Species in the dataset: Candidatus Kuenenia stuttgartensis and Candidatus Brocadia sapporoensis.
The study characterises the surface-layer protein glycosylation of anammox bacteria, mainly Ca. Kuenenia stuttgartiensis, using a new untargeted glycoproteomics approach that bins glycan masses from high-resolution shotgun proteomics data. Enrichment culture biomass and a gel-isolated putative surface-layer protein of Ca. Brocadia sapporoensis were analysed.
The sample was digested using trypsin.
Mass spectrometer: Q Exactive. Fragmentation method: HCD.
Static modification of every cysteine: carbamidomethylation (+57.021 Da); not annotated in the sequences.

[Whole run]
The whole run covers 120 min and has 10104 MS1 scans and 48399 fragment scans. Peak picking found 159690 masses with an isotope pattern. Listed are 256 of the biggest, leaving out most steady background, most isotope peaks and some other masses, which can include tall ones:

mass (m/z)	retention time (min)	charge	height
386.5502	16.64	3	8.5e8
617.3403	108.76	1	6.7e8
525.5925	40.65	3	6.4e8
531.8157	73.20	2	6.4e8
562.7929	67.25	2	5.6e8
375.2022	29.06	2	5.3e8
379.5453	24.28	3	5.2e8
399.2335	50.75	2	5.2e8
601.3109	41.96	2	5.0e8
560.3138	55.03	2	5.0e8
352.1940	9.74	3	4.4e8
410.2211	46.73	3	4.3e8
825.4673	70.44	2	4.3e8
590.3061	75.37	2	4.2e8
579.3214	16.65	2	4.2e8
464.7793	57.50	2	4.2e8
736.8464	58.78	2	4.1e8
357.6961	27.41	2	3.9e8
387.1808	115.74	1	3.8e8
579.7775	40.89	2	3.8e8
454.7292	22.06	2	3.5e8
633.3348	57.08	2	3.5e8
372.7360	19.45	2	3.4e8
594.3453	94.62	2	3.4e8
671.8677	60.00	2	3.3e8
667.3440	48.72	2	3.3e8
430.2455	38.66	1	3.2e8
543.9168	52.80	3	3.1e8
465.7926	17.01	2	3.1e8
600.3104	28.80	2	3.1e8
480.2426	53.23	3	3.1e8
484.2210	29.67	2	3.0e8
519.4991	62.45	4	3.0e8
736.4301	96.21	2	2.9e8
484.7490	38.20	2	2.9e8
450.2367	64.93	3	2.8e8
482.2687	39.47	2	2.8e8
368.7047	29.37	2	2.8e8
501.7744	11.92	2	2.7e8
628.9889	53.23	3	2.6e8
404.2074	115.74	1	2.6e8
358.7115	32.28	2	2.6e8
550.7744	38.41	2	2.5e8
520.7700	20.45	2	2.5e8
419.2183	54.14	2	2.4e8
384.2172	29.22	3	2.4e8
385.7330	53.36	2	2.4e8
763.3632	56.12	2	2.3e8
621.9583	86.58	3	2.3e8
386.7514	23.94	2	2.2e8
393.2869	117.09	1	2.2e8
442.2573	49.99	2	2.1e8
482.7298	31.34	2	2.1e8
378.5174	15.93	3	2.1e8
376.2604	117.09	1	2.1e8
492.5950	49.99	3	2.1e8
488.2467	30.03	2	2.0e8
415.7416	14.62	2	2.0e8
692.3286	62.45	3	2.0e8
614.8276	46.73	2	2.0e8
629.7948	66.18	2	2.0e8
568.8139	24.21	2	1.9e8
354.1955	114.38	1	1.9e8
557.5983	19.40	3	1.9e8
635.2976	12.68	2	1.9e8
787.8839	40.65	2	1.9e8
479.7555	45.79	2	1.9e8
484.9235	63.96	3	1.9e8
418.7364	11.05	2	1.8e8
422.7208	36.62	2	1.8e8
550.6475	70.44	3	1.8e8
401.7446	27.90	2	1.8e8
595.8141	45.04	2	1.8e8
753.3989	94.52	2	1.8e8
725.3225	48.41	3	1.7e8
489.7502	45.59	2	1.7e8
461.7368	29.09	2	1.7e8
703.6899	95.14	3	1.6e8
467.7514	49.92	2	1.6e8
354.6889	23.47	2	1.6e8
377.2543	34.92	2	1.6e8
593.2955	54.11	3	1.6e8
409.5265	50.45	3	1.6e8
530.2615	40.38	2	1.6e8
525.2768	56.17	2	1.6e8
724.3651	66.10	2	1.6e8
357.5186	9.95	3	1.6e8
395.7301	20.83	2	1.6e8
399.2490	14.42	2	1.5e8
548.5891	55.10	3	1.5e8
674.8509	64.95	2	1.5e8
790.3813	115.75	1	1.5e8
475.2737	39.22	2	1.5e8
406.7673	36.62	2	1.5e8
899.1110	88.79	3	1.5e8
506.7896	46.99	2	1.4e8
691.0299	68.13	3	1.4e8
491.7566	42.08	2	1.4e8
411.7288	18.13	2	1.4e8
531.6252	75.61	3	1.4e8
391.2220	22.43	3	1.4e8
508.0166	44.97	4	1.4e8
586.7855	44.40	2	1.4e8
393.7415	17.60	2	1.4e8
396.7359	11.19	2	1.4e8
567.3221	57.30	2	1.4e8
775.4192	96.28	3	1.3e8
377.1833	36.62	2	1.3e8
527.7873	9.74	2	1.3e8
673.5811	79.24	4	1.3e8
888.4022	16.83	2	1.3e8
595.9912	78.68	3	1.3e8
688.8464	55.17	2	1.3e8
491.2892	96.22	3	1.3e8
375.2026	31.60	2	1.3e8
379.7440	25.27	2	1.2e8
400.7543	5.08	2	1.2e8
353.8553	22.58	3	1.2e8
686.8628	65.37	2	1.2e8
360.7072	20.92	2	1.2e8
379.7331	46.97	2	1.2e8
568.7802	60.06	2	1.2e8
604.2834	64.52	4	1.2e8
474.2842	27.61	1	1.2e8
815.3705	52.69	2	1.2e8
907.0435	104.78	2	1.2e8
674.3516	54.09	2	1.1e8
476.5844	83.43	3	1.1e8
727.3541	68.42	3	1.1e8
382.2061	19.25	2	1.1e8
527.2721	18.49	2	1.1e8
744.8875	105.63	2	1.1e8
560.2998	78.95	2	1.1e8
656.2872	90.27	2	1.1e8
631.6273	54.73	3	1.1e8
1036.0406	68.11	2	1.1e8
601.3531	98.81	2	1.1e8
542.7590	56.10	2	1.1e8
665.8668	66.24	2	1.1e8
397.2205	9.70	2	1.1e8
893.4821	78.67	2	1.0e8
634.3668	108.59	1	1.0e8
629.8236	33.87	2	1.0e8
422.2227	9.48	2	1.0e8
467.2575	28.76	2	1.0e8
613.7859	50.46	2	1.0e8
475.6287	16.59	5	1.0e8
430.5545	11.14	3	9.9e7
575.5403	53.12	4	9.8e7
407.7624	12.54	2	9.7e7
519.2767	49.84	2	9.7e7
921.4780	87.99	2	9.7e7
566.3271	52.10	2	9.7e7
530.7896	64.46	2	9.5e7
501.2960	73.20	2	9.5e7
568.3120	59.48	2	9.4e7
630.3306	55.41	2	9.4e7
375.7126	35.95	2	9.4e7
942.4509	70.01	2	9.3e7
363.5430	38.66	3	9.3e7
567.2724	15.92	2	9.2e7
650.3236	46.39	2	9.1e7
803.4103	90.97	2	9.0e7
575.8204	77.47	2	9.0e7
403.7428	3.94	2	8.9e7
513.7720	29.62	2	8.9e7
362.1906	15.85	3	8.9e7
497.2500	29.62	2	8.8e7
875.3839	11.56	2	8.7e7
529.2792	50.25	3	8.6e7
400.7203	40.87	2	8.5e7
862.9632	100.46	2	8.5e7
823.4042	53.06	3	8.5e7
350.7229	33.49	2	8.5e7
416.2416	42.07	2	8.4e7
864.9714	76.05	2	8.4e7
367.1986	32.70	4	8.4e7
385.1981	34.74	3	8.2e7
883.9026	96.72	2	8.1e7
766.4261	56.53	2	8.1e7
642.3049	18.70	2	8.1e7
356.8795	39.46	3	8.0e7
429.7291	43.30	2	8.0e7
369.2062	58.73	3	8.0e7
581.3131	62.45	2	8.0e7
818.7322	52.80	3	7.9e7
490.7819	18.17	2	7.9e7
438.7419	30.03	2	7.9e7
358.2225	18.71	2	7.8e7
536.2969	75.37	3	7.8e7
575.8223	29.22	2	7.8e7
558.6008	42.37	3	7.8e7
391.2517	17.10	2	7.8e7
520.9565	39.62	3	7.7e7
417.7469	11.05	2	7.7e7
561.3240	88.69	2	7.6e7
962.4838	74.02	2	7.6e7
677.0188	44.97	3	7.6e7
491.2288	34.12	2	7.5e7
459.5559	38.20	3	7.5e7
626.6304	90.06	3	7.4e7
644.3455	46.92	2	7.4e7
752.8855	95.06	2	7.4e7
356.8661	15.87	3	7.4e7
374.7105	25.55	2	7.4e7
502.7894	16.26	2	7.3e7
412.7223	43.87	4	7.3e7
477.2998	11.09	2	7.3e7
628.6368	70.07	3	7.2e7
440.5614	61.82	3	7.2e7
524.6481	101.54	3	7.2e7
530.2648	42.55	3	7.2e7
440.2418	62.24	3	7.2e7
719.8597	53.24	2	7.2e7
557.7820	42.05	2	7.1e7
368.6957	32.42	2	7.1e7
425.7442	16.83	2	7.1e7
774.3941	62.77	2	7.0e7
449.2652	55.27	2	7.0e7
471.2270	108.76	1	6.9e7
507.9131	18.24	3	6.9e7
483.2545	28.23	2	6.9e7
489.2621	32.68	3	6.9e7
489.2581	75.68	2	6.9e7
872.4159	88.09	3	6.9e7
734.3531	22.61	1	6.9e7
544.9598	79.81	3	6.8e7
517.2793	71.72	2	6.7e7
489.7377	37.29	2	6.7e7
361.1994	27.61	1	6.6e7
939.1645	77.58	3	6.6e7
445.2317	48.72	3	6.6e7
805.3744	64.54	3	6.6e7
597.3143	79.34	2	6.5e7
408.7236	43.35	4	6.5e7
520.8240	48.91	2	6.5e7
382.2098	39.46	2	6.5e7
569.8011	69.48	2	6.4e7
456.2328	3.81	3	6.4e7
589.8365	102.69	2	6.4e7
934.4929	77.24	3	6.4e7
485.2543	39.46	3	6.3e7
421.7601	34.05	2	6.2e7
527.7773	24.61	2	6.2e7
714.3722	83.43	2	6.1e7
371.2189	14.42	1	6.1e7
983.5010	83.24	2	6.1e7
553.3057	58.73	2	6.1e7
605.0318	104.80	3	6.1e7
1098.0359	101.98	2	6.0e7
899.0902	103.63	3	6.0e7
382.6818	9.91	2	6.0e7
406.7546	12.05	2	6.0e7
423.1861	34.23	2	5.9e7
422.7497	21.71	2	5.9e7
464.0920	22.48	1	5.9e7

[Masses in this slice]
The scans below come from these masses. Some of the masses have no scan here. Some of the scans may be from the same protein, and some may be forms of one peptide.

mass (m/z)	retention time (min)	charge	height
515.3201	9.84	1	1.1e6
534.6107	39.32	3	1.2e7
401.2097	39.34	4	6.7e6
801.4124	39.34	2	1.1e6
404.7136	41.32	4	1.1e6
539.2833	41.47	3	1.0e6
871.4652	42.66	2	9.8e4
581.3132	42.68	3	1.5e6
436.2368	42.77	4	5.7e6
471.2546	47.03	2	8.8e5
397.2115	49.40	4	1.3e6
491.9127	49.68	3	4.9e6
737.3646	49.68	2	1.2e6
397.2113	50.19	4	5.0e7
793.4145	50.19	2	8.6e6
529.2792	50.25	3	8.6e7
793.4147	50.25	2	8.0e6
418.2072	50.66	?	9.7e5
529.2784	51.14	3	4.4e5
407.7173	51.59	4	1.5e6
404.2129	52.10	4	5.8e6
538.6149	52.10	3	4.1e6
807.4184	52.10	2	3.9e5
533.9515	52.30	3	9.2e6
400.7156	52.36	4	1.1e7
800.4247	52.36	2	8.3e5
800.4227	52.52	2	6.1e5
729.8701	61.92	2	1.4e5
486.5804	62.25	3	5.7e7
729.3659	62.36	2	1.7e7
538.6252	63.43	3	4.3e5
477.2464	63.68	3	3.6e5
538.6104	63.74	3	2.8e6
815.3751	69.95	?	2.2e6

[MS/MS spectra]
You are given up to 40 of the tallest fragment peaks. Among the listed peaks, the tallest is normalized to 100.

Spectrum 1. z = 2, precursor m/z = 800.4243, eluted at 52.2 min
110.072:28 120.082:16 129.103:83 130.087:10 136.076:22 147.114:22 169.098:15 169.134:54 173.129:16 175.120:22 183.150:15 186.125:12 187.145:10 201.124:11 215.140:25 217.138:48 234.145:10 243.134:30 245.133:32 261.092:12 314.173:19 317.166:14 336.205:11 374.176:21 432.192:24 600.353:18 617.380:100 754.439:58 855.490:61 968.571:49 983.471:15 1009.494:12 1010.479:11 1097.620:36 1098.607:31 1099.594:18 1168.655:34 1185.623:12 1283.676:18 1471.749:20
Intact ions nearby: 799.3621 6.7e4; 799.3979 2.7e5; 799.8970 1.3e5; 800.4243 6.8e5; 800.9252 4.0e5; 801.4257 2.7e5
Best candidate: KGMDAELTHPAIFR[Methyl] - 45%
Source protein: Putative PQQ biosynthesis protein C (pqqC, Q1PYI1, Kuenenia stuttgartiensis), if the peptide is right
Annotated peaks: 110.072 -> imm(H) | 120.082 -> imm(F) | 169.098 -> b2-NH3 | 186.125 -> b2 | 187.145 -> int(LT-CO) | 215.140 -> int(LT) | 243.134 -> int(EL) | 314.173 -> int(AEL) | 317.166 -> b3 | 336.205 -> y2 | 432.192 -> b4 | 600.353 -> y5-NH3 | 617.380 -> y5 | 754.439 -> y6 | 855.490 -> y7 | 968.571 -> y8 | 983.471 -> b9 | 1097.620 -> y9 | 1168.655 -> y10 | 1283.676 -> y11 | 1471.749 -> y13

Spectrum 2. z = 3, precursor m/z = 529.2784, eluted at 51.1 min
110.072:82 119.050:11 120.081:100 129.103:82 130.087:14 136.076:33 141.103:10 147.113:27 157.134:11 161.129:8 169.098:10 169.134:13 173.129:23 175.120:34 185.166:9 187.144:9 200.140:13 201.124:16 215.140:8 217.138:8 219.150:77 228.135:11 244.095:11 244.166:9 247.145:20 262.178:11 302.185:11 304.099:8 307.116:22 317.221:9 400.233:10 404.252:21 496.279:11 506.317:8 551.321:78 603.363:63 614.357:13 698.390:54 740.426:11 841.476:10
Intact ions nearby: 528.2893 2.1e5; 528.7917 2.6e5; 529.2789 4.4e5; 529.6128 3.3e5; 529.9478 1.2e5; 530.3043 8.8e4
Best candidate: KGMDAELTHPAIFR - 90%
Source protein: Putative PQQ biosynthesis protein C (pqqC, Q1PYI1, Kuenenia stuttgartiensis)
Annotated peaks: 110.072 -> imm(H) | 120.081 -> imm(F) | 169.098 -> b2-NH3 | 175.120 -> y1 | 302.185 -> y5++ | 304.099 -> int(GMD) | 506.317 -> y4 | 603.363 -> y5 | 740.426 -> y6 | 841.476 -> y7

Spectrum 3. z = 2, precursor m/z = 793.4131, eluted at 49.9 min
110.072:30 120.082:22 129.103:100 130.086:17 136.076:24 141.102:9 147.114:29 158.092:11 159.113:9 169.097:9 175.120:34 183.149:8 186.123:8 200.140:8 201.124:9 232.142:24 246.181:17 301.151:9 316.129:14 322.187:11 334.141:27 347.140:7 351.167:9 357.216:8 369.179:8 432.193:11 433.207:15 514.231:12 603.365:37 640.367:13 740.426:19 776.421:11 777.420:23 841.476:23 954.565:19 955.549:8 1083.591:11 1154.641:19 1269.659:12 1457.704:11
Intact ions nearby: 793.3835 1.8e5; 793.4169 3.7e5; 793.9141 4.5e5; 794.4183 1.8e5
Same neutral mass as scan 2, in a different charge state. The peaks in common include that scan's y1, y5, y6 and y7.
Best candidate: KGMDAELTHPAIFR - 99%
Source protein: Putative PQQ biosynthesis protein C (pqqC, Q1PYI1, Kuenenia stuttgartiensis)
Annotated peaks: 110.072 -> imm(H) | 120.082 -> imm(F) | 158.092 -> y1-NH3 | 169.097 -> b2-NH3 | 175.120 -> y1 | 186.123 -> b2 | 322.187 -> y2 | 432.193 -> b4 | 603.365 -> y5 | 740.426 -> y6 | 841.476 -> y7 | 954.565 -> y8 | 1083.591 -> y9 | 1154.641 -> y10 | 1269.659 -> y11 | 1457.704 -> y13

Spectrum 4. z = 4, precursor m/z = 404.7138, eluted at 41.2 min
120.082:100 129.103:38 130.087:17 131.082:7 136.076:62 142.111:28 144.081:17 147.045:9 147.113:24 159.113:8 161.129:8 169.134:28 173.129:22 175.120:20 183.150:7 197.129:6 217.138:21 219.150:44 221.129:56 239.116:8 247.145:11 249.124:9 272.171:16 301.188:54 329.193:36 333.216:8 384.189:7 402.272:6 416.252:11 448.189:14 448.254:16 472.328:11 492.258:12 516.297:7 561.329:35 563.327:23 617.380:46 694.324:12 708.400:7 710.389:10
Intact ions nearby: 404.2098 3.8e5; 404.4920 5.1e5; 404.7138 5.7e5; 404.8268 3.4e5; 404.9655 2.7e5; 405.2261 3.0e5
Best candidate: unknown

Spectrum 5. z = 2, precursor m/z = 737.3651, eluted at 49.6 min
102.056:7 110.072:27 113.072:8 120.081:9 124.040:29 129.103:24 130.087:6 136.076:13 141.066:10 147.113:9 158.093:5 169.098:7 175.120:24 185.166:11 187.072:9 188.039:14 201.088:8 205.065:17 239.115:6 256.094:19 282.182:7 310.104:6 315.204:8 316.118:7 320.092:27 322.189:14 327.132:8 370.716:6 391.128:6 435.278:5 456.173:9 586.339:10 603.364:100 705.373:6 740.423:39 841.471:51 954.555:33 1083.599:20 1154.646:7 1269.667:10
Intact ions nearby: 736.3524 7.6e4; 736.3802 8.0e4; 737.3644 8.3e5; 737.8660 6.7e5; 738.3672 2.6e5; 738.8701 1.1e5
Relative to scan 3, this peptide measures about 112.10 Da lighter. Recurring here: that scan's y2, y5, y6, y7, y8, y9, y10 and y11. Moved by the same mass: scan 3's b4 to 320.092 (b3 here).
Best candidate: GM[Oxidation]DAELTHPAIFR - 99%
Source protein: Putative PQQ biosynthesis protein C (pqqC, Q1PYI1, Kuenenia stuttgartiensis)
Annotated peaks: 102.056 -> imm(E) | 110.072 -> imm(H) | 120.081 -> imm(F) | 141.066 -> b2-CH4SO | 158.093 -> y1-NH3 | 169.098 -> int(PA) | 175.120 -> y1 | 187.072 -> int(DA) | 201.088 -> int(AE) | 205.065 -> b2 | 239.115 -> int(TH) | 256.094 -> b3-CH4SO | 282.182 -> int(PAI) | 316.118 -> int(DAE) | 320.092 -> b3 | 322.189 -> y2 | 327.132 -> b4-CH4SO | 370.716 -> y6++ | 391.128 -> b4 | 435.278 -> y3 | 456.173 -> b5-CH4SO | 586.339 -> y5-NH3 | 603.364 -> y5 | 740.423 -> y6 | 841.471 -> y7 | 954.555 -> y8 | 1083.599 -> y9 | 1154.646 -> y10 | 1269.667 -> y11

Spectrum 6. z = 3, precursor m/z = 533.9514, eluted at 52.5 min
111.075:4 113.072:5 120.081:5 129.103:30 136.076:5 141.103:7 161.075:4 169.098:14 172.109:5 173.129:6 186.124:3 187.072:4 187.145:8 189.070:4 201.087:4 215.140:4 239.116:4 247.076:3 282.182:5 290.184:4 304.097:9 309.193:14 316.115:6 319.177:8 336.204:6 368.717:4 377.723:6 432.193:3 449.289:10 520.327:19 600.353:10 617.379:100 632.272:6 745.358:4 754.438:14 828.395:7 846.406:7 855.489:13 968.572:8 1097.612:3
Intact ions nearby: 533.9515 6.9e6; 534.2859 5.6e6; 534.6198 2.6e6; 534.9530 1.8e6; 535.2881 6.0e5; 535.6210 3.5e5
Against scan 2, this peptide measures about 14.02 Da heavier. Shifted by that mass, divided by the ion's charge: that scan's y4 to 520.327, y5 to 617.379, y5++ to 309.193, y6 to 754.438, y7 to 855.489.
Best candidate: KGMDAELTHPAIFR[Methyl] - 90%
Source protein: Putative PQQ biosynthesis protein C (pqqC, Q1PYI1, Kuenenia stuttgartiensis)
Annotated peaks: 120.081 -> imm(F) | 161.075 -> int(GM-CO) | 169.098 -> b2-NH3 | 172.109 -> y1-NH3 | 186.124 -> b2 | 187.072 -> int(DA) | 187.145 -> int(LT-CO) | 189.070 -> int(GM) | 201.087 -> int(AE) | 215.140 -> int(LT) | 239.116 -> int(TH) | 247.076 -> int(MD) | 282.182 -> int(PAI) | 304.097 -> int(GMD) | 309.193 -> y5++ | 316.115 -> int(DAE) | 319.177 -> y2-NH3 | 336.204 -> y2 | 377.723 -> y6++ | 432.193 -> b4 | 449.289 -> y3 | 520.327 -> y4 | 600.353 -> y5-NH3 | 617.379 -> y5 | 632.272 -> b6 | 745.358 -> b7 | 754.438 -> y6 | 828.395 -> b8-H2O | 846.406 -> b8 | 855.489 -> y7 | 968.572 -> y8 | 1097.612 -> y9

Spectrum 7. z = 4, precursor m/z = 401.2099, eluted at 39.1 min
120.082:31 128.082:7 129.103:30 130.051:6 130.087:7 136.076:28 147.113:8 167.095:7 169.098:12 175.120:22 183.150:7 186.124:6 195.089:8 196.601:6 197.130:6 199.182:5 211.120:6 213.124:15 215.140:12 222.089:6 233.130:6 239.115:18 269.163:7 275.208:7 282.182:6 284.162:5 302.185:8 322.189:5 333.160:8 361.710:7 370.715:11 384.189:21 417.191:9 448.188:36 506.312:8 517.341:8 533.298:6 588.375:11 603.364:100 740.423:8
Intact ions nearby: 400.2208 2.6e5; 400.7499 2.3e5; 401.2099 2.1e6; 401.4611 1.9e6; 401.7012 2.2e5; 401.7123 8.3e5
Against scan 2, this peptide measures about 16.00 Da heavier. Recurring here: scan 2's y1, y4, y5, y5++ and y6.
Best candidate: KGM[Oxidation]DAELTHPAIFR - 99%
Source protein: Putative PQQ biosynthesis protein C (pqqC, Q1PYI1, Kuenenia stuttgartiensis)
Annotated peaks: 120.082 -> imm(F) | 169.098 -> b2-NH3 | 175.120 -> y1 | 186.124 -> b2 | 197.130 -> int(LT-H2O) | 211.120 -> int(TH-CO) | 215.140 -> int(LT) | 239.115 -> int(TH) | 269.163 -> b3-CH4SO | 282.182 -> int(PAI) | 302.185 -> y5++ | 322.189 -> y2 | 333.160 -> b3 | 370.715 -> y6++ | 384.189 -> b4-CH4SO | 448.188 -> b4 | 506.312 -> y4 | 533.298 -> y9-H2O++ | 603.364 -> y5 | 740.423 -> y6

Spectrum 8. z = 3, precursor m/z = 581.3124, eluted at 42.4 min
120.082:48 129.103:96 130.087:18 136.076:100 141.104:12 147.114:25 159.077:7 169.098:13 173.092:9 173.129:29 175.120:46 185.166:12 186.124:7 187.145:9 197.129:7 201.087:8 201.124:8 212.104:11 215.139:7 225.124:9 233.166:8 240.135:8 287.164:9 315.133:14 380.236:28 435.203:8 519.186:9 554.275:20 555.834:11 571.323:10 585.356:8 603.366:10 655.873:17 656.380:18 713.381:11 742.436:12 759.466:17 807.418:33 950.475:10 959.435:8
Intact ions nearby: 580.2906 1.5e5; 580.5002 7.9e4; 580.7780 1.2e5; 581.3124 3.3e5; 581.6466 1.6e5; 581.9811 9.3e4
Relative to scan 2, this peptide measures about 156.10 Da heavier. Recurring here: scan 2's y1. Moved by the same mass, divided by the ion's charge: scan 2's y5 to 759.466 (y6 here), y5++ to 380.236 (y6++ here).
Best candidate: KGMDAELTHPAIFRR - 99%
Source protein: Putative PQQ biosynthesis protein C (pqqC, Q1PYI1, Kuenenia stuttgartiensis)
Annotated peaks: 120.082 -> imm(F) | 169.098 -> b2-NH3 | 175.120 -> y1 | 186.124 -> b2 | 380.236 -> y6++ | 555.834 -> y9++ | 585.356 -> int(PAIFR) | 655.873 -> y11++ | 656.380 -> y11++ 13C | 713.381 -> y12++ | 742.436 -> y6-NH3 | 759.466 -> y6 | 807.418 -> y14++

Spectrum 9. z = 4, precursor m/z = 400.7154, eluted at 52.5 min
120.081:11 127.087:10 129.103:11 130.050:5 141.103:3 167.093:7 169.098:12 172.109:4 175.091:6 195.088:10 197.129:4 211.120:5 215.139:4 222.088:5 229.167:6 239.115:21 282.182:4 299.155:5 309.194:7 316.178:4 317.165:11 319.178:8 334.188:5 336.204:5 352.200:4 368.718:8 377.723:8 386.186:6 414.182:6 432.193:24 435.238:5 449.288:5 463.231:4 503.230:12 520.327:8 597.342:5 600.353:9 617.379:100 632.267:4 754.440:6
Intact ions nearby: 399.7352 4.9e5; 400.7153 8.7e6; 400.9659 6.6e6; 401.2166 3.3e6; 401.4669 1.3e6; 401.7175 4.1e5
Same neutral mass as scan 6, in a different charge state and at about the same time. Recurring here: scan 6's b4, y2, y3, y4, y5, y5++, y6 and y6++.
Best candidate: KGMDAELTHPAIFR[Methyl] - 90%
Source protein: Putative PQQ biosynthesis protein C (pqqC, Q1PYI1, Kuenenia stuttgartiensis)
Annotated peaks: 120.081 -> imm(F) | 169.098 -> b2-NH3 | 172.109 -> y1-NH3 | 197.129 -> int(LT-H2O) | 211.120 -> int(TH-CO) | 215.139 -> int(LT) | 239.115 -> int(TH) | 282.182 -> int(PAI) | 299.155 -> b3-H2O | 309.194 -> y5++ | 317.165 -> b3 | 319.178 -> y2-NH3 | 334.188 -> int(LTH-H2O) | 336.204 -> y2 | 352.200 -> int(LTH) | 377.723 -> y6++ | 414.182 -> b4-H2O | 432.193 -> b4 | 449.288 -> y3 | 503.230 -> b5 | 520.327 -> y4 | 600.353 -> y5-NH3 | 617.379 -> y5 | 754.440 -> y6

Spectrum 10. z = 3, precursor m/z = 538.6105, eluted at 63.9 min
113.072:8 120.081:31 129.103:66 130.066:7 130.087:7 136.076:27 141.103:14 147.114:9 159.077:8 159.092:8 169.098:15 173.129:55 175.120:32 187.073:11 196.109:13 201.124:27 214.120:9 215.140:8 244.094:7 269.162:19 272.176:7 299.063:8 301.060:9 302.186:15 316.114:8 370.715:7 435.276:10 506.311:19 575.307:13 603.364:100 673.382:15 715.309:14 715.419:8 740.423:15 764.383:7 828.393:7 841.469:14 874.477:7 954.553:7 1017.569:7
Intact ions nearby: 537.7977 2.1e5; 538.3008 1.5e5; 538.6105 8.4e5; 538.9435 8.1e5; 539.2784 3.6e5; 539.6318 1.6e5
Compared with scan 2, the neutral mass is about 28.00 Da heavier. The peaks in common include scan 2's y1, y4, y5, y5++, y6 and y7.
Best candidate: [Formyl]-KGMDAELTHPAIFR - 50% or K[Formyl]GMDAELTHPAIFR - 10%
Source protein: Putative PQQ biosynthesis protein C (pqqC, Q1PYI1, Kuenenia stuttgartiensis), if the peptide is right
Annotated peaks (first sequence): 120.081 -> imm(F) | 129.103 -> a1 | 141.103 -> int(PA-CO) | 159.077 -> int(DA-CO) | 169.098 -> int(PA) | 175.120 -> y1 | 187.073 -> int(DA) | 196.109 -> b2-H2O | 214.120 -> b2 | 215.140 -> int(LT) | 302.186 -> y5++ | 316.114 -> int(DAE) | 370.715 -> y6++ | 435.276 -> y3 | 506.311 -> y4 | 603.364 -> y5 | 740.423 -> y6 | 841.469 -> y7 | 954.553 -> y8

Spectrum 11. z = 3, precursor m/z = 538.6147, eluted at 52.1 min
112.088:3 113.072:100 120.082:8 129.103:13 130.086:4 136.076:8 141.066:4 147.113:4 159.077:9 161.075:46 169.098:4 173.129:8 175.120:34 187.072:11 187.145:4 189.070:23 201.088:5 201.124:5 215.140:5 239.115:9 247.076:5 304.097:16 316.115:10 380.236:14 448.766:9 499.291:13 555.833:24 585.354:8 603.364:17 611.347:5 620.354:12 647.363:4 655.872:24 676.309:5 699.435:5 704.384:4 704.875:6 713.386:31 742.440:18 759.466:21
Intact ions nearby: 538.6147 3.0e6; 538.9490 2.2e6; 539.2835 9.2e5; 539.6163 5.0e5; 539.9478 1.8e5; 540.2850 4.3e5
Compared with scan 8, this peptide measures about 128.09 Da lighter. Shared peaks include that scan's y1, y6, y6++, y9++, y11++ and y12++.
Best candidate: GMDAELTHPAIFRR - 99%
Source protein: Putative PQQ biosynthesis protein C (pqqC, Q1PYI1, Kuenenia stuttgartiensis)
Annotated peaks: 112.088 -> imm(R-NH3) | 120.082 -> imm(F) | 159.077 -> int(DA-CO) | 161.075 -> a2 | 169.098 -> int(PA) | 175.120 -> y1 | 187.072 -> int(DA) | 187.145 -> int(LT-CO) | 189.070 -> b2 | 201.088 -> int(AE) | 215.140 -> int(LT) | 239.115 -> int(TH) | 247.076 -> int(MD) | 304.097 -> b3 | 316.115 -> int(DAE) | 380.236 -> y6++ | 448.766 -> y7++ | 499.291 -> y8++ | 555.833 -> y9++ | 585.354 -> int(PAIFR) | 611.347 -> y10-H2O++ | 620.354 -> y10++ | 647.363 -> y11-NH3++ | 655.872 -> y11++ | 704.384 -> y12-H2O++ | 704.875 -> y12-NH3++ | 713.386 -> y12++ | 742.440 -> y6-NH3 | 759.466 -> y6

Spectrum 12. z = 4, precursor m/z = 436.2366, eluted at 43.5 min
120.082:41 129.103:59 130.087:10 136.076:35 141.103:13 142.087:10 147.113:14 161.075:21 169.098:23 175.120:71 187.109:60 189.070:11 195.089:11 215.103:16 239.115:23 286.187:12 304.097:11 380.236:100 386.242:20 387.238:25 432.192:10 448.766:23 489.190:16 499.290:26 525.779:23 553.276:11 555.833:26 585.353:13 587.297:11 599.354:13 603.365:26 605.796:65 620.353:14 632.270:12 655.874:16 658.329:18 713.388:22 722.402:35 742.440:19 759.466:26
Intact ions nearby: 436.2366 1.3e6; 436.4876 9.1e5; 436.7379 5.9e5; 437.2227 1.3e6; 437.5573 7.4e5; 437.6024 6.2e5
The same neutral mass as scan 8, in a different charge state. Shared peaks include scan 8's y1, y6, y6++, y9++, y11++ and y12++.
Best candidate: KGMDAELTHPAIFRR - 99%
Source protein: Putative PQQ biosynthesis protein C (pqqC, Q1PYI1, Kuenenia stuttgartiensis)
Annotated peaks: 120.082 -> imm(F) | 161.075 -> int(GM-CO) | 169.098 -> b2-NH3 | 175.120 -> y1 | 189.070 -> int(GM) | 239.115 -> int(TH) | 304.097 -> int(GMD) | 380.236 -> y6++ | 432.192 -> b4 | 448.766 -> y7++ | 499.290 -> y8++ | 555.833 -> y9++ | 585.353 -> int(PAIFR) | 620.353 -> y10++ | 632.270 -> b6 | 655.874 -> y11++ | 713.388 -> y12++ | 742.440 -> y6-NH3 | 759.466 -> y6

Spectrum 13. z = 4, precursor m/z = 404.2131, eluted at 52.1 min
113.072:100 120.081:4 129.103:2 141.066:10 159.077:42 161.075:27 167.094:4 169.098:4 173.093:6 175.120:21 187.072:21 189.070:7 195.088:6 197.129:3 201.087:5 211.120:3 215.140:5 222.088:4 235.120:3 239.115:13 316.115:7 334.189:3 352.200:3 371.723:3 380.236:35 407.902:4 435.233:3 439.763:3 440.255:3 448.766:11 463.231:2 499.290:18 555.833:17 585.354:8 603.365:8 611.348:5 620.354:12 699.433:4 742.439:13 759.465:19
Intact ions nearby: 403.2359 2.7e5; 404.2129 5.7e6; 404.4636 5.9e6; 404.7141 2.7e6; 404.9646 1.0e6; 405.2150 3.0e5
The same neutral mass as scan 11, at another charge and at about the same time. Recurring here: scan 11's b2, y1, y6, y6++, y7++, y8++, y9++ and y10++.
Best candidate: GMDAELTHPAIFRR - 99%
Source protein: Putative PQQ biosynthesis protein C (pqqC, Q1PYI1, Kuenenia stuttgartiensis)
Annotated peaks: 120.081 -> imm(F) | 159.077 -> int(DA-CO) | 161.075 -> a2 | 169.098 -> int(PA) | 173.093 -> int(AE-CO) | 175.120 -> y1 | 187.072 -> int(DA) | 189.070 -> b2 | 197.129 -> int(LT-H2O) | 201.087 -> int(AE) | 211.120 -> int(TH-CO) | 215.140 -> int(LT) | 235.120 -> int(HP) | 239.115 -> int(TH) | 316.115 -> int(DAE) | 334.189 -> int(LTH-H2O) | 352.200 -> int(LTH) | 371.723 -> y6-NH3++ | 380.236 -> y6++ | 440.255 -> y7-NH3++ | 448.766 -> y7++ | 499.290 -> y8++ | 555.833 -> y9++ | 585.354 -> int(PAIFR) | 611.348 -> y10-H2O++ | 620.354 -> y10++ | 742.439 -> y6-NH3 | 759.465 -> y6

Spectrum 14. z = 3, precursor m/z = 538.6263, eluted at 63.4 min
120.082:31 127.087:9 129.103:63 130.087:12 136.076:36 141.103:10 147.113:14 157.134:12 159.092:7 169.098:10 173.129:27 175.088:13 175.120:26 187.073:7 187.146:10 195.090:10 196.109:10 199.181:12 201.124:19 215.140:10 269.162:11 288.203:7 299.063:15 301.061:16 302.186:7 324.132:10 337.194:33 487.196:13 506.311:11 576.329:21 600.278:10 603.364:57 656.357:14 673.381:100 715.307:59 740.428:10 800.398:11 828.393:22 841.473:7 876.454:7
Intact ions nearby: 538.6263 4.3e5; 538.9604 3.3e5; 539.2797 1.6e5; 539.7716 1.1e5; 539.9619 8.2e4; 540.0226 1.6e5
Best candidate: unidentified

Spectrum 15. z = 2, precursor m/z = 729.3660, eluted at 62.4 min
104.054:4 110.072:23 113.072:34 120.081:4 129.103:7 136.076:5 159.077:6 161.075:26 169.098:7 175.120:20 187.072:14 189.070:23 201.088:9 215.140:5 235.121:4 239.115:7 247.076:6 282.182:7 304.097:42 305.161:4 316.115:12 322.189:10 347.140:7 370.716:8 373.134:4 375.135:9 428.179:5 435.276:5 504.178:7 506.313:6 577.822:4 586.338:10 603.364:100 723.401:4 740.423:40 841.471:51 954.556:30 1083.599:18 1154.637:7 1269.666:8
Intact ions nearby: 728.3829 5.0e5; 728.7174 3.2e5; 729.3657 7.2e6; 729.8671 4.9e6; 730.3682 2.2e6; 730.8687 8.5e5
Relative to scan 5, the neutral mass is about 16.00 Da lighter. The peaks in common include scan 5's y5, y6, y6++, y7, y8, y9, y10 and y11. Shifted by that mass: that scan's b2 to 189.070, b3 to 304.097, b4 to 375.135.
Best candidate: GMDAELTHPAIFR - 99%
Source protein: Putative PQQ biosynthesis protein C (pqqC, Q1PYI1, Kuenenia stuttgartiensis)
Annotated peaks: 104.054 -> imm(M) | 110.072 -> imm(H) | 120.081 -> imm(F) | 159.077 -> int(DA-CO) | 161.075 -> a2 | 169.098 -> int(PA) | 175.120 -> y1 | 187.072 -> int(DA) | 189.070 -> b2 | 201.088 -> int(AE) | 215.140 -> int(LT) | 235.121 -> int(HP) | 239.115 -> int(TH) | 247.076 -> int(MD) | 282.182 -> int(PAI) | 304.097 -> b3 | 305.161 -> y2-NH3 | 316.115 -> int(DAE) | 322.189 -> y2 | 347.140 -> a4 | 370.716 -> y6++ | 375.135 -> b4 | 435.276 -> y3 | 504.178 -> b5 | 506.313 -> y4 | 577.822 -> y10++ | 586.338 -> y5-NH3 | 603.364 -> y5 | 723.401 -> y6-NH3 | 740.423 -> y6 | 841.471 -> y7 | 954.556 -> y8 | 1083.599 -> y9 | 1154.637 -> y10 | 1269.666 -> y11

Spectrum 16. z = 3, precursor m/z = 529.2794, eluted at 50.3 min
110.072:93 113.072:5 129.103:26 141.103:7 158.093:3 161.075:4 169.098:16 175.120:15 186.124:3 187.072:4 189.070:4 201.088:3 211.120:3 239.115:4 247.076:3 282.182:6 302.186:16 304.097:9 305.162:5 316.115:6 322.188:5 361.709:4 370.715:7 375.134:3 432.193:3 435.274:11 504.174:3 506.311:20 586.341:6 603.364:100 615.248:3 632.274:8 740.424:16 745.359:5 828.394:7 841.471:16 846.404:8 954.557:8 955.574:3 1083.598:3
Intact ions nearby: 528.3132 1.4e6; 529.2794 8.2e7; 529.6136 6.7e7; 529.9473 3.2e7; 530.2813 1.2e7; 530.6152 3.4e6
Same precursor as scan 2. Shared peaks include that scan's y1, y4, y5, y5++, y6 and y7.
Best candidate: KGMDAELTHPAIFR - 99%
Source protein: Putative PQQ biosynthesis protein C (pqqC, Q1PYI1, Kuenenia stuttgartiensis)
Annotated peaks: 110.072 -> imm(H) | 158.093 -> y1-NH3 | 161.075 -> int(GM-CO) | 169.098 -> b2-NH3 | 175.120 -> y1 | 186.124 -> b2 | 187.072 -> int(DA) | 189.070 -> int(GM) | 201.088 -> int(AE) | 211.120 -> int(TH-CO) | 239.115 -> int(TH) | 247.076 -> int(MD) | 282.182 -> int(PAI) | 302.186 -> y5++ | 304.097 -> int(GMD) | 305.162 -> y2-NH3 | 316.115 -> int(DAE) | 322.188 -> y2 | 370.715 -> y6++ | 375.134 -> int(GMDA) | 432.193 -> b4 | 435.274 -> y3 | 506.311 -> y4 | 586.341 -> y5-NH3 | 603.364 -> y5 | 615.248 -> b6-NH3 | 632.274 -> b6 | 740.424 -> y6 | 745.359 -> b7 | 828.394 -> b8-H2O | 841.471 -> y7 | 846.404 -> b8 | 954.557 -> y8 | 1083.598 -> y9

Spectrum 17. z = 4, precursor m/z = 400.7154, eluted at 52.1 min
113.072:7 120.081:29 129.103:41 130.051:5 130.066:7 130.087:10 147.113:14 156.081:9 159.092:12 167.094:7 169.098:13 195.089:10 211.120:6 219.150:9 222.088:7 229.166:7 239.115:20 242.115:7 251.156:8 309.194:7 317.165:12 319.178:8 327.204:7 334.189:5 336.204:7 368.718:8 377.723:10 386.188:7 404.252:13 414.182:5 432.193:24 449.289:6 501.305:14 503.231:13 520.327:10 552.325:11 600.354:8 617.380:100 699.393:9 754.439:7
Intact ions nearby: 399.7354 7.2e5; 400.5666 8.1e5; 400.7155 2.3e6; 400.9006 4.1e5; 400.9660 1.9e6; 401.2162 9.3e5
Same precursor as scan 9 and at about the same time. Recurring here: that scan's b5, y2, y3, y4, y5, y5++, y6 and y6++.
Best candidate: KGMDAELTHPAIFR[Methyl] - 90%
Source protein: Putative PQQ biosynthesis protein C (pqqC, Q1PYI1, Kuenenia stuttgartiensis)
Annotated peaks: 120.081 -> imm(F) | 169.098 -> b2-NH3 | 211.120 -> int(TH-CO) | 239.115 -> int(TH) | 309.194 -> y5++ | 317.165 -> b3 | 319.178 -> y2-NH3 | 336.204 -> y2 | 377.723 -> y6++ | 414.182 -> b4-H2O | 432.193 -> b4 | 449.289 -> y3 | 503.231 -> b5 | 520.327 -> y4 | 600.354 -> y5-NH3 | 617.380 -> y5 | 754.439 -> y6

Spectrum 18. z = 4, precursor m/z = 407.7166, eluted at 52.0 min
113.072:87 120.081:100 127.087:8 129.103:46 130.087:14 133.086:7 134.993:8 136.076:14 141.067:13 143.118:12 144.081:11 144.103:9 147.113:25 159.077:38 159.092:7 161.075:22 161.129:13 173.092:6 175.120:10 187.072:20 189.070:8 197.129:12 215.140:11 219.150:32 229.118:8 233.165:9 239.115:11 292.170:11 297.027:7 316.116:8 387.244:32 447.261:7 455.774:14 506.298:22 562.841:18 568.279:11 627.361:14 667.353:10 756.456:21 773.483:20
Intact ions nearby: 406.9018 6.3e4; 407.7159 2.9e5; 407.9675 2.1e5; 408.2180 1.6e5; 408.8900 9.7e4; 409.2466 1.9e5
Relative to scan 13, the neutral mass is about 14.01 Da heavier. Shared peaks include scan 13's b2 and y1. Shifted by that mass, divided by the ion's charge: that scan's y6 to 773.483, y6++ to 387.244, y7++ to 455.774, y8++ to 506.298, y9++ to 562.841.
Best candidate: GMDAELTHPAIFR[Methyl]R - 80%
Source protein: Putative PQQ biosynthesis protein C (pqqC, Q1PYI1, Kuenenia stuttgartiensis), if the peptide is right
Annotated peaks: 120.081 -> imm(F) | 161.075 -> a2 | 175.120 -> y1 | 189.070 -> b2 | 316.116 -> int(DAE) | 387.244 -> y6++ | 447.261 -> y7-NH3++ | 455.774 -> y7++ | 506.298 -> y8++ | 562.841 -> y9++ | 627.361 -> y10++ | 756.456 -> y6-NH3 | 773.483 -> y6

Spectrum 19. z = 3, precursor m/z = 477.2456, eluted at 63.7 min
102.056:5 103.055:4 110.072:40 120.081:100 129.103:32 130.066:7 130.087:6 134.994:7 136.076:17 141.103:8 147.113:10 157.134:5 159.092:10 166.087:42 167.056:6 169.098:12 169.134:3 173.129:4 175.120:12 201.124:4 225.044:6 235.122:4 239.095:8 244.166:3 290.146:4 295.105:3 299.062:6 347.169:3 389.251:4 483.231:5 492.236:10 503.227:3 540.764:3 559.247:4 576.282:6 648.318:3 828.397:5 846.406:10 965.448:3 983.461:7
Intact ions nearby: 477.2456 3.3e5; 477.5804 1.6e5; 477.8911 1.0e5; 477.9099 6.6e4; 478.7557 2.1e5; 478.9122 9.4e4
Best candidate: KGMDAELTHPAIF - 99%
Source protein: Putative PQQ biosynthesis protein C (pqqC, Q1PYI1, Kuenenia stuttgartiensis)
Annotated peaks: 102.056 -> imm(E) | 110.072 -> imm(H) | 120.081 -> imm(F) | 166.087 -> y1 | 169.098 -> b2-NH3 | 235.122 -> int(HP) | 483.231 -> b9-H2O++ | 492.236 -> b9++ | 503.227 -> b5 | 540.764 -> b10++ | 576.282 -> b11++ | 828.397 -> b8-H2O | 846.406 -> b8 | 965.448 -> b9-H2O | 983.461 -> b9

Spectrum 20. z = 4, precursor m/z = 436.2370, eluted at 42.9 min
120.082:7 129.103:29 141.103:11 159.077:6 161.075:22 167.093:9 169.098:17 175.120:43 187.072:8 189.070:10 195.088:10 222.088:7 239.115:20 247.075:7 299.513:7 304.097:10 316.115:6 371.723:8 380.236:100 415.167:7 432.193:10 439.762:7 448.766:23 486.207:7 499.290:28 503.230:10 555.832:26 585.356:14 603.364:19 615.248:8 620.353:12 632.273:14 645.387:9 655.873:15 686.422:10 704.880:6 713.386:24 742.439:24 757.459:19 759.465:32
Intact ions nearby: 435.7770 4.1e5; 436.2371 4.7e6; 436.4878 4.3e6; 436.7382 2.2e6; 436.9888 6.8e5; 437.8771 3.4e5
The same precursor as scan 12. Shared peaks include scan 12's y6, y6++, y7++, y8++, y9++, y10++, y11++ and y12++.
Best candidate: KGMDAELTHPAIFRR - 99%
Source protein: Putative PQQ biosynthesis protein C (pqqC, Q1PYI1, Kuenenia stuttgartiensis)
Annotated peaks: 120.082 -> imm(F) | 159.077 -> int(DA-CO) | 161.075 -> int(GM-CO) | 169.098 -> b2-NH3 | 175.120 -> y1 | 187.072 -> int(DA) | 189.070 -> int(GM) | 239.115 -> int(TH) | 247.075 -> int(MD) | 299.513 -> y7+++ | 304.097 -> int(GMD) | 316.115 -> int(DAE) | 371.723 -> y6-NH3++ | 380.236 -> y6++ | 415.167 -> b4-NH3 | 432.193 -> b4 | 448.766 -> y7++ | 486.207 -> b5-NH3 | 499.290 -> y8++ | 503.230 -> b5 | 555.832 -> y9++ | 585.356 -> int(PAIFR) | 615.248 -> b6-NH3 | 620.353 -> y10++ | 632.273 -> b6 | 645.387 -> y5-NH3 | 655.873 -> y11++ | 713.386 -> y12++ | 742.439 -> y6-NH3 | 759.465 -> y6

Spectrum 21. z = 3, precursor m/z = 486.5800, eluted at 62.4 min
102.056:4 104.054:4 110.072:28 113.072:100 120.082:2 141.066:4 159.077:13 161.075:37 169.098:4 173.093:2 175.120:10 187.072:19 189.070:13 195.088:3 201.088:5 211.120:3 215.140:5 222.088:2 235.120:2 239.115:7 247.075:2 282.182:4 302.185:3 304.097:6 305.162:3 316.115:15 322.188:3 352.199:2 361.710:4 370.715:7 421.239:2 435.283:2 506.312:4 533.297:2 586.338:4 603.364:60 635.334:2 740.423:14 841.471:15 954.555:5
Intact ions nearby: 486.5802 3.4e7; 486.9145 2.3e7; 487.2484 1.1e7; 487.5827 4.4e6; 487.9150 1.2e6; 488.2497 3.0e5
The same neutral mass as scan 15, in a different charge state and at about the same time. Shared peaks include scan 15's y1, y2, y4, y5, y6, y6++, y7 and y8.
Best candidate: GMDAELTHPAIFR - 99%
Source protein: Putative PQQ biosynthesis protein C (pqqC, Q1PYI1, Kuenenia stuttgartiensis)
Annotated peaks: 102.056 -> imm(E) | 104.054 -> imm(M) | 110.072 -> imm(H) | 120.082 -> imm(F) | 159.077 -> int(DA-CO) | 161.075 -> a2 | 169.098 -> int(PA) | 173.093 -> int(AE-CO) | 175.120 -> y1 | 187.072 -> int(DA) | 189.070 -> b2 | 201.088 -> int(AE) | 211.120 -> int(TH-CO) | 215.140 -> int(LT) | 235.120 -> int(HP) | 239.115 -> int(TH) | 247.075 -> int(MD) | 282.182 -> int(PAI) | 302.185 -> y5++ | 304.097 -> b3 | 305.162 -> y2-NH3 | 316.115 -> int(DAE) | 322.188 -> y2 | 352.199 -> int(LTH) | 370.715 -> y6++ | 421.239 -> y7++ | 506.312 -> y4 | 533.297 -> y9-H2O++ | 586.338 -> y5-NH3 | 603.364 -> y5 | 635.334 -> y11++ | 740.423 -> y6 | 841.471 -> y7 | 954.555 -> y8

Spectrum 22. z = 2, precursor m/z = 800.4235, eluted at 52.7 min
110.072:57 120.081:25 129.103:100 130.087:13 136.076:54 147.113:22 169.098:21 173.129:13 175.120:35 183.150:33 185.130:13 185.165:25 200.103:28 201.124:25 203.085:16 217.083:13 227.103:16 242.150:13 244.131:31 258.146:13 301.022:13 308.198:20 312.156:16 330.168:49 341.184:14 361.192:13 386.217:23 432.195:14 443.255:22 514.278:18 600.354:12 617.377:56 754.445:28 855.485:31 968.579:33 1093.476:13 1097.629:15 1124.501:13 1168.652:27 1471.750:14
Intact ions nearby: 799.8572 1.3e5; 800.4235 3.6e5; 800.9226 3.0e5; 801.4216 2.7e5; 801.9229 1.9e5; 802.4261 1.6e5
Best candidate: KGMDAELTHPAIFR[Methyl] - 30%
Source protein: Putative PQQ biosynthesis protein C (pqqC, Q1PYI1, Kuenenia stuttgartiensis), if the peptide is right
Annotated peaks: 110.072 -> imm(H) | 120.081 -> imm(F) | 169.098 -> b2-NH3 | 432.195 -> b4 | 600.354 -> y5-NH3 | 617.377 -> y5 | 754.445 -> y6 | 855.485 -> y7 | 968.579 -> y8 | 1097.629 -> y9 | 1168.652 -> y10 | 1471.750 -> y13

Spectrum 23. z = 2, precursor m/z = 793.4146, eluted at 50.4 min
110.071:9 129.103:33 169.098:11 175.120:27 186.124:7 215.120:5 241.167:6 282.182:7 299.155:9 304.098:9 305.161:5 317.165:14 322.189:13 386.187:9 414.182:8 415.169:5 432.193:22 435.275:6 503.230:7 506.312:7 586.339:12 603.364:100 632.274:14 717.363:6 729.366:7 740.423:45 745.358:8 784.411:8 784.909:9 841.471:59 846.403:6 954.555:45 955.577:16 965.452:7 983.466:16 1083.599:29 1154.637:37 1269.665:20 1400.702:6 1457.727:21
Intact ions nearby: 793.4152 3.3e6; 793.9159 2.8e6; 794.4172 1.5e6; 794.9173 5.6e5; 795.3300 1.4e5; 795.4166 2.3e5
Same neutral mass as scan 2, at another charge. The peaks in common include scan 2's y1, y4, y5, y6 and y7.
Best candidate: KGMDAELTHPAIFR - 99%
Source protein: Putative PQQ biosynthesis protein C (pqqC, Q1PYI1, Kuenenia stuttgartiensis)
Annotated peaks: 110.071 -> imm(H) | 169.098 -> b2-NH3 | 175.120 -> y1 | 186.124 -> b2 | 282.182 -> int(PAI) | 299.155 -> b3-H2O | 304.098 -> int(GMD) | 305.161 -> y2-NH3 | 317.165 -> b3 | 322.189 -> y2 | 414.182 -> b4-H2O | 415.169 -> b4-NH3 | 432.193 -> b4 | 435.275 -> y3 | 503.230 -> b5 | 506.312 -> y4 | 586.339 -> y5-NH3 | 603.364 -> y5 | 632.274 -> b6 | 717.363 -> a7 | 729.366 -> y13++ | 740.423 -> y6 | 745.358 -> b7 | 784.411 -> parent-H2O++ | 784.909 -> parent-NH3++ | 841.471 -> y7 | 846.403 -> b8 | 954.555 -> y8 | 965.452 -> b9-H2O | 983.466 -> b9 | 1083.599 -> y9 | 1154.637 -> y10 | 1269.665 -> y11 | 1400.702 -> y12 | 1457.727 -> y13

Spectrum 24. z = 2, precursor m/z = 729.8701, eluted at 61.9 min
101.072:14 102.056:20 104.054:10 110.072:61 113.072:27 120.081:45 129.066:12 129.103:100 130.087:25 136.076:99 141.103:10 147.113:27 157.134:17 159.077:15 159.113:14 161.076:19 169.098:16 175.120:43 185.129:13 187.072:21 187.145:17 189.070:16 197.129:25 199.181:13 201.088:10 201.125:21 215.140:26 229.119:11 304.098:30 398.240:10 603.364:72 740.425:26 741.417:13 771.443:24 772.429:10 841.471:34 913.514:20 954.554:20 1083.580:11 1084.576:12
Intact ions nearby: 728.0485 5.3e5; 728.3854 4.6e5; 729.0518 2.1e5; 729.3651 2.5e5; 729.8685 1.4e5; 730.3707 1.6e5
Best candidate: GMDAELTHPAIFR as its M+1 isotope - 99%
Source protein: Putative PQQ biosynthesis protein C (pqqC, Q1PYI1, Kuenenia stuttgartiensis)
Annotated peaks: 102.056 -> imm(E) | 104.054 -> imm(M) | 110.072 -> imm(H) | 120.081 -> imm(F) | 161.076 -> a2 | 175.120 -> y1 | 189.070 -> b2 | 304.098 -> b3 | 603.364 -> y5 | 740.425 -> y6 | 841.471 -> y7 | 954.554 -> y8

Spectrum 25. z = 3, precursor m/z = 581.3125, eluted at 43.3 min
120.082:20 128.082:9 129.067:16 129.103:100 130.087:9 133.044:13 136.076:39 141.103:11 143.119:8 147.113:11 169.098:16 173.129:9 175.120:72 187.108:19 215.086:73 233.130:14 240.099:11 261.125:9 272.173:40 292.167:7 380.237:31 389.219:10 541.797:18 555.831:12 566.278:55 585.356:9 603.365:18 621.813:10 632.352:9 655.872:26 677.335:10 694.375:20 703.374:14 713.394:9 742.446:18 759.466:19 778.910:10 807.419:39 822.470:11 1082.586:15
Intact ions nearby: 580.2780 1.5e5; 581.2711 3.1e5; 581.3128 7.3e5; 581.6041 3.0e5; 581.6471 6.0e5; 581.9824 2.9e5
The same precursor as scan 8. Recurring here: scan 8's y1, y6, y6++, y9++, y11++, y12++ and y14++.
Best candidate: KGMDAELTHPAIFRR - 99%
Source protein: Putative PQQ biosynthesis protein C (pqqC, Q1PYI1, Kuenenia stuttgartiensis)
Annotated peaks: 120.082 -> imm(F) | 169.098 -> b2-NH3 | 175.120 -> y1 | 380.237 -> y6++ | 555.831 -> y9++ | 585.356 -> int(PAIFR) | 655.872 -> y11++ | 713.394 -> y12++ | 742.446 -> y6-NH3 | 759.466 -> y6 | 778.910 -> y13++ | 807.419 -> y14++

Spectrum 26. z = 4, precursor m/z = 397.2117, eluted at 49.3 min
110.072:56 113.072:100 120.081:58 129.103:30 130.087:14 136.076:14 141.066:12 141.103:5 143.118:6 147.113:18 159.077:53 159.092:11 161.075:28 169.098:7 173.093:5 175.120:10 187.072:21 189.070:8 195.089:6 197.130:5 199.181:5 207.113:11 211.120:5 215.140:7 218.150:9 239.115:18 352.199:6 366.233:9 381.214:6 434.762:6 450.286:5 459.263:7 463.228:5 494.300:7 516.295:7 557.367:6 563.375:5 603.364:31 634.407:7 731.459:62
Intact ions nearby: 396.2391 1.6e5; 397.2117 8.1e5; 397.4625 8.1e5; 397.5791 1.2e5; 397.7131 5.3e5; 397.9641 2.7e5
Best candidate: no confident match

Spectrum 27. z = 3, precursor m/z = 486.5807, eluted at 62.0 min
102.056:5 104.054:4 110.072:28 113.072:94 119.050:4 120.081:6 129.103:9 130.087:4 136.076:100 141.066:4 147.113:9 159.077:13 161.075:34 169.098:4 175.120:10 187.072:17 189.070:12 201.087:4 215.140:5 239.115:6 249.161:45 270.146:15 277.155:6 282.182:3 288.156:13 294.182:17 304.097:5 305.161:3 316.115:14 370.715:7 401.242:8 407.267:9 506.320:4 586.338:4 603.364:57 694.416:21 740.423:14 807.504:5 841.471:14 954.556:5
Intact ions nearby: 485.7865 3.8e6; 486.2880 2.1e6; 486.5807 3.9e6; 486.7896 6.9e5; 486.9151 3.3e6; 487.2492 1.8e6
Same precursor as scan 21 and at about the same time. The peaks in common include that scan's b2, b3, y1, y5, y6, y6++, y7 and y8.
Best candidate: GMDAELTHPAIFR - 99%
Source protein: Putative PQQ biosynthesis protein C (pqqC, Q1PYI1, Kuenenia stuttgartiensis)
Annotated peaks: 102.056 -> imm(E) | 104.054 -> imm(M) | 110.072 -> imm(H) | 120.081 -> imm(F) | 161.075 -> a2 | 175.120 -> y1 | 189.070 -> b2 | 282.182 -> int(PAI) | 304.097 -> b3 | 305.161 -> y2-NH3 | 316.115 -> int(DAE) | 370.715 -> y6++ | 586.338 -> y5-NH3 | 603.364 -> y5 | 740.423 -> y6 | 841.471 -> y7 | 954.556 -> y8

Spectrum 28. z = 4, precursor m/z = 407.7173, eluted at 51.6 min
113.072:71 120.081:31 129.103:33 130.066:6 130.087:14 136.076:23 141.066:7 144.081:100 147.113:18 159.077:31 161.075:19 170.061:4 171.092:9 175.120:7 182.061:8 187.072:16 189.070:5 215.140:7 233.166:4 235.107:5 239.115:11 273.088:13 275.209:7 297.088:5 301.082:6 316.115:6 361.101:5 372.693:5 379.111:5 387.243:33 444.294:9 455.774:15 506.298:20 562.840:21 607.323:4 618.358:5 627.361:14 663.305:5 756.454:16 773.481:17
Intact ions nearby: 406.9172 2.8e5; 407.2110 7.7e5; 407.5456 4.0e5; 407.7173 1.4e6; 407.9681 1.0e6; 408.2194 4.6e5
Relative to scan 13, the neutral mass is about 14.02 Da heavier. Recurring here: scan 13's b2 and y1. Shifted by that mass, divided by the ion's charge: scan 13's y6 to 773.481, y6++ to 387.243, y7++ to 455.774, y8++ to 506.298, y9++ to 562.840.
Best candidate: GMDAELTHPAIFR[Methyl]R - 80%
Source protein: Putative PQQ biosynthesis protein C (pqqC, Q1PYI1, Kuenenia stuttgartiensis), if the peptide is right
Annotated peaks: 120.081 -> imm(F) | 161.075 -> a2 | 175.120 -> y1 | 189.070 -> b2 | 316.115 -> int(DAE) | 387.243 -> y6++ | 455.774 -> y7++ | 506.298 -> y8++ | 562.840 -> y9++ | 618.358 -> y10-H2O++ | 627.361 -> y10++ | 756.454 -> y6-NH3 | 773.481 -> y6

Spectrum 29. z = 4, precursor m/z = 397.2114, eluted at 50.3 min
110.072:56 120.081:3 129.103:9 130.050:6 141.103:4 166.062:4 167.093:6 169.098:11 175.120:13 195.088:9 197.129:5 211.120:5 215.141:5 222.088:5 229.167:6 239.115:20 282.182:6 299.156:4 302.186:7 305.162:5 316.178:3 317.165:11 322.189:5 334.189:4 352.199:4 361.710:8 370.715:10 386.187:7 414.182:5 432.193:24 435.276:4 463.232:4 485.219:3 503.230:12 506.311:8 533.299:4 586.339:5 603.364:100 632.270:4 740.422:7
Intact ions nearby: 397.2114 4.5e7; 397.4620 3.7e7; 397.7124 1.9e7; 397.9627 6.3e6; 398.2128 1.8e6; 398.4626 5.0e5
The same neutral mass as scan 16, at another charge and at about the same time. Recurring here: that scan's y1, y2, y3, y4, y5, y5++, y6 and y6++.
Best candidate: KGMDAELTHPAIFR - 99%
Source protein: Putative PQQ biosynthesis protein C (pqqC, Q1PYI1, Kuenenia stuttgartiensis)
Annotated peaks: 110.072 -> imm(H) | 120.081 -> imm(F) | 169.098 -> b2-NH3 | 175.120 -> y1 | 197.129 -> int(LT-H2O) | 211.120 -> int(TH-CO) | 215.141 -> int(LT) | 239.115 -> int(TH) | 282.182 -> int(PAI) | 299.156 -> b3-H2O | 302.186 -> y5++ | 305.162 -> y2-NH3 | 317.165 -> b3 | 322.189 -> y2 | 334.189 -> int(LTH-H2O) | 352.199 -> int(LTH) | 370.715 -> y6++ | 414.182 -> b4-H2O | 432.193 -> b4 | 435.276 -> y3 | 485.219 -> b5-H2O | 503.230 -> b5 | 506.311 -> y4 | 533.299 -> y9-H2O++ | 586.339 -> y5-NH3 | 603.364 -> y5 | 632.270 -> b6 | 740.422 -> y6

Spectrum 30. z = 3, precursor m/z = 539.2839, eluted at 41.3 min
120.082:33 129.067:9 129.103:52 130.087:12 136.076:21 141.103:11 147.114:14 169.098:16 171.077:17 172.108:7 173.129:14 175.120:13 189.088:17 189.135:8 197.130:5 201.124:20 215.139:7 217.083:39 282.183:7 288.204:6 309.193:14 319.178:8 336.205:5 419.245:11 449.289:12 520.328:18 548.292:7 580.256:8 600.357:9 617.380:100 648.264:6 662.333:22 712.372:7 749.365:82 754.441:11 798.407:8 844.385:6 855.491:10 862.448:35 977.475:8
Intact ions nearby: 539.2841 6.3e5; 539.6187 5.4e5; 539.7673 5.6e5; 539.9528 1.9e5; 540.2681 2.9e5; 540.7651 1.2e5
Relative to scan 7, the neutral mass is about 14.02 Da heavier. Moved by the same mass, divided by the ion's charge: scan 7's y1 to 189.135, y2 to 336.205, y4 to 520.328, y5 to 617.380, y5++ to 309.193.
Best candidate: KGM[Oxidation]DAELTHPAIFR[Methyl] - 90%
Source protein: Putative PQQ biosynthesis protein C (pqqC, Q1PYI1, Kuenenia stuttgartiensis)
Annotated peaks: 120.082 -> imm(F) | 169.098 -> b2-NH3 | 172.108 -> y1-NH3 | 189.135 -> y1 | 282.183 -> int(PAI) | 309.193 -> y5++ | 319.178 -> y2-NH3 | 336.205 -> y2 | 419.245 -> y7-H2O++ | 449.289 -> y3 | 520.328 -> y4 | 600.357 -> y5-NH3 | 617.380 -> y5 | 648.264 -> b6 | 754.441 -> y6 | 798.407 -> b8-CH4SO | 844.385 -> b8-H2O | 855.491 -> y7

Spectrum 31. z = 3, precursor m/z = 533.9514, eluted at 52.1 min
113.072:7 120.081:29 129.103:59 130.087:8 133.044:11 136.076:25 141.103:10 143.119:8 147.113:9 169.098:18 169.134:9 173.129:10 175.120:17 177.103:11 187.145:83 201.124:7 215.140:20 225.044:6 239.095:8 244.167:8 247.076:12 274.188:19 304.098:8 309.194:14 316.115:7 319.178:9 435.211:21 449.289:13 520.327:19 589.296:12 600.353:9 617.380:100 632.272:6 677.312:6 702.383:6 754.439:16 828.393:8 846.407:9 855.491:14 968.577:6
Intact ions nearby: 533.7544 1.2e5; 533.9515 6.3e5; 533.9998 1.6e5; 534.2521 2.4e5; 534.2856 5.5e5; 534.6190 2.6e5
The same neutral mass and time as scan 6, whose b8, y3, y4, y5, y5++, y6, y7 and y8 are here too. So it is probably the same peptide, though this scan can't settle it alone.
Best candidate: unknown

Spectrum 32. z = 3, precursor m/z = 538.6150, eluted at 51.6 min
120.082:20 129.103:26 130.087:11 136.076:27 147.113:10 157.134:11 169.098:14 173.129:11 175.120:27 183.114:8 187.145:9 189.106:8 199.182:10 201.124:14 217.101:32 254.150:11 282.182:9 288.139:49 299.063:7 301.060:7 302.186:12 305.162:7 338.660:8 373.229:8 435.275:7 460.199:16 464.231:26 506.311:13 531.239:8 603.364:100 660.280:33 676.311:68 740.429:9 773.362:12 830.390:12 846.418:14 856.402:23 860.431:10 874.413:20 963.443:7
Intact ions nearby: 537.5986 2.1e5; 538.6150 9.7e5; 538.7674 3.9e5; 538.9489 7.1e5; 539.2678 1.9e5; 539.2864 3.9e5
Best candidate: not identified

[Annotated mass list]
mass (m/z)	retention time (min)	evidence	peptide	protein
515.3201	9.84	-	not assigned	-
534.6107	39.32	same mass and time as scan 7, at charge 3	KGM[Oxidation]DAELTHPAIFR	pqqC
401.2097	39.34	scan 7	KGM[Oxidation]DAELTHPAIFR	pqqC
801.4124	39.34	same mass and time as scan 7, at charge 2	KGM[Oxidation]DAELTHPAIFR	pqqC
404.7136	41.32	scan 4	not assigned	-
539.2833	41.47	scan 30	KGM[Oxidation]DAELTHPAIFR[Methyl]	pqqC
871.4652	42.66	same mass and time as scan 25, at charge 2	KGMDAELTHPAIFRR	pqqC
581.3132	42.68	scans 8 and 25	KGMDAELTHPAIFRR	pqqC
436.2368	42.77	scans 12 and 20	KGMDAELTHPAIFRR	pqqC
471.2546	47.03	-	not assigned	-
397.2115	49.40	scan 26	not assigned	-
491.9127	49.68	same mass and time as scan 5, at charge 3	GM[Oxidation]DAELTHPAIFR	pqqC
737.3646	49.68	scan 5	GM[Oxidation]DAELTHPAIFR	pqqC
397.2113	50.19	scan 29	KGMDAELTHPAIFR	pqqC
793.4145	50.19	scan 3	KGMDAELTHPAIFR	pqqC
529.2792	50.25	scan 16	KGMDAELTHPAIFR	pqqC
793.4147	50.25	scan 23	KGMDAELTHPAIFR	pqqC
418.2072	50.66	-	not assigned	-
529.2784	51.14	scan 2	KGMDAELTHPAIFR	pqqC
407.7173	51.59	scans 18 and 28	GMDAELTHPAIFR[Methyl]R (uncertain)	pqqC, if the peptide is right
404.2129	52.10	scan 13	GMDAELTHPAIFRR	pqqC
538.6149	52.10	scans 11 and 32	GMDAELTHPAIFRR	pqqC
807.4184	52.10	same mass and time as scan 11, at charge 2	GMDAELTHPAIFRR	pqqC
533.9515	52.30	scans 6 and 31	KGMDAELTHPAIFR[Methyl]	pqqC
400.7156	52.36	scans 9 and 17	KGMDAELTHPAIFR[Methyl]	pqqC
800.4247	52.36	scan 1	KGMDAELTHPAIFR[Methyl] (only a guess)	pqqC, if the peptide is right
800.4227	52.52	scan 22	KGMDAELTHPAIFR[Methyl] (only a guess)	pqqC, if the peptide is right
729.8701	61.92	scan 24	GMDAELTHPAIFR as its M+1 isotope	pqqC
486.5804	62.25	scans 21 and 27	GMDAELTHPAIFR	pqqC
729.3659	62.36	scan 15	GMDAELTHPAIFR	pqqC
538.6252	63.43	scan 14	not assigned	-
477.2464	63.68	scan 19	KGMDAELTHPAIF	pqqC
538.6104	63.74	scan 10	[Formyl]-KGMDAELTHPAIFR (uncertain)	pqqC, if the peptide is right
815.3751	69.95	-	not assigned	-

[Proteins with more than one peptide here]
- Scans 2, 3, 5, 6, 7, 8, 9, 11, 12, 13, 15, 16, 17, 19, 20, 21, 23, 24, 25, 27, 29 and 30: 5 peptides of Putative PQQ biosynthesis protein C (pqqC, Q1PYI1, Kuenenia stuttgartiensis). These scans cover residues 90-104 of its 236 residues. Scans 1, 10, 18, 22 and 28 may belong here too.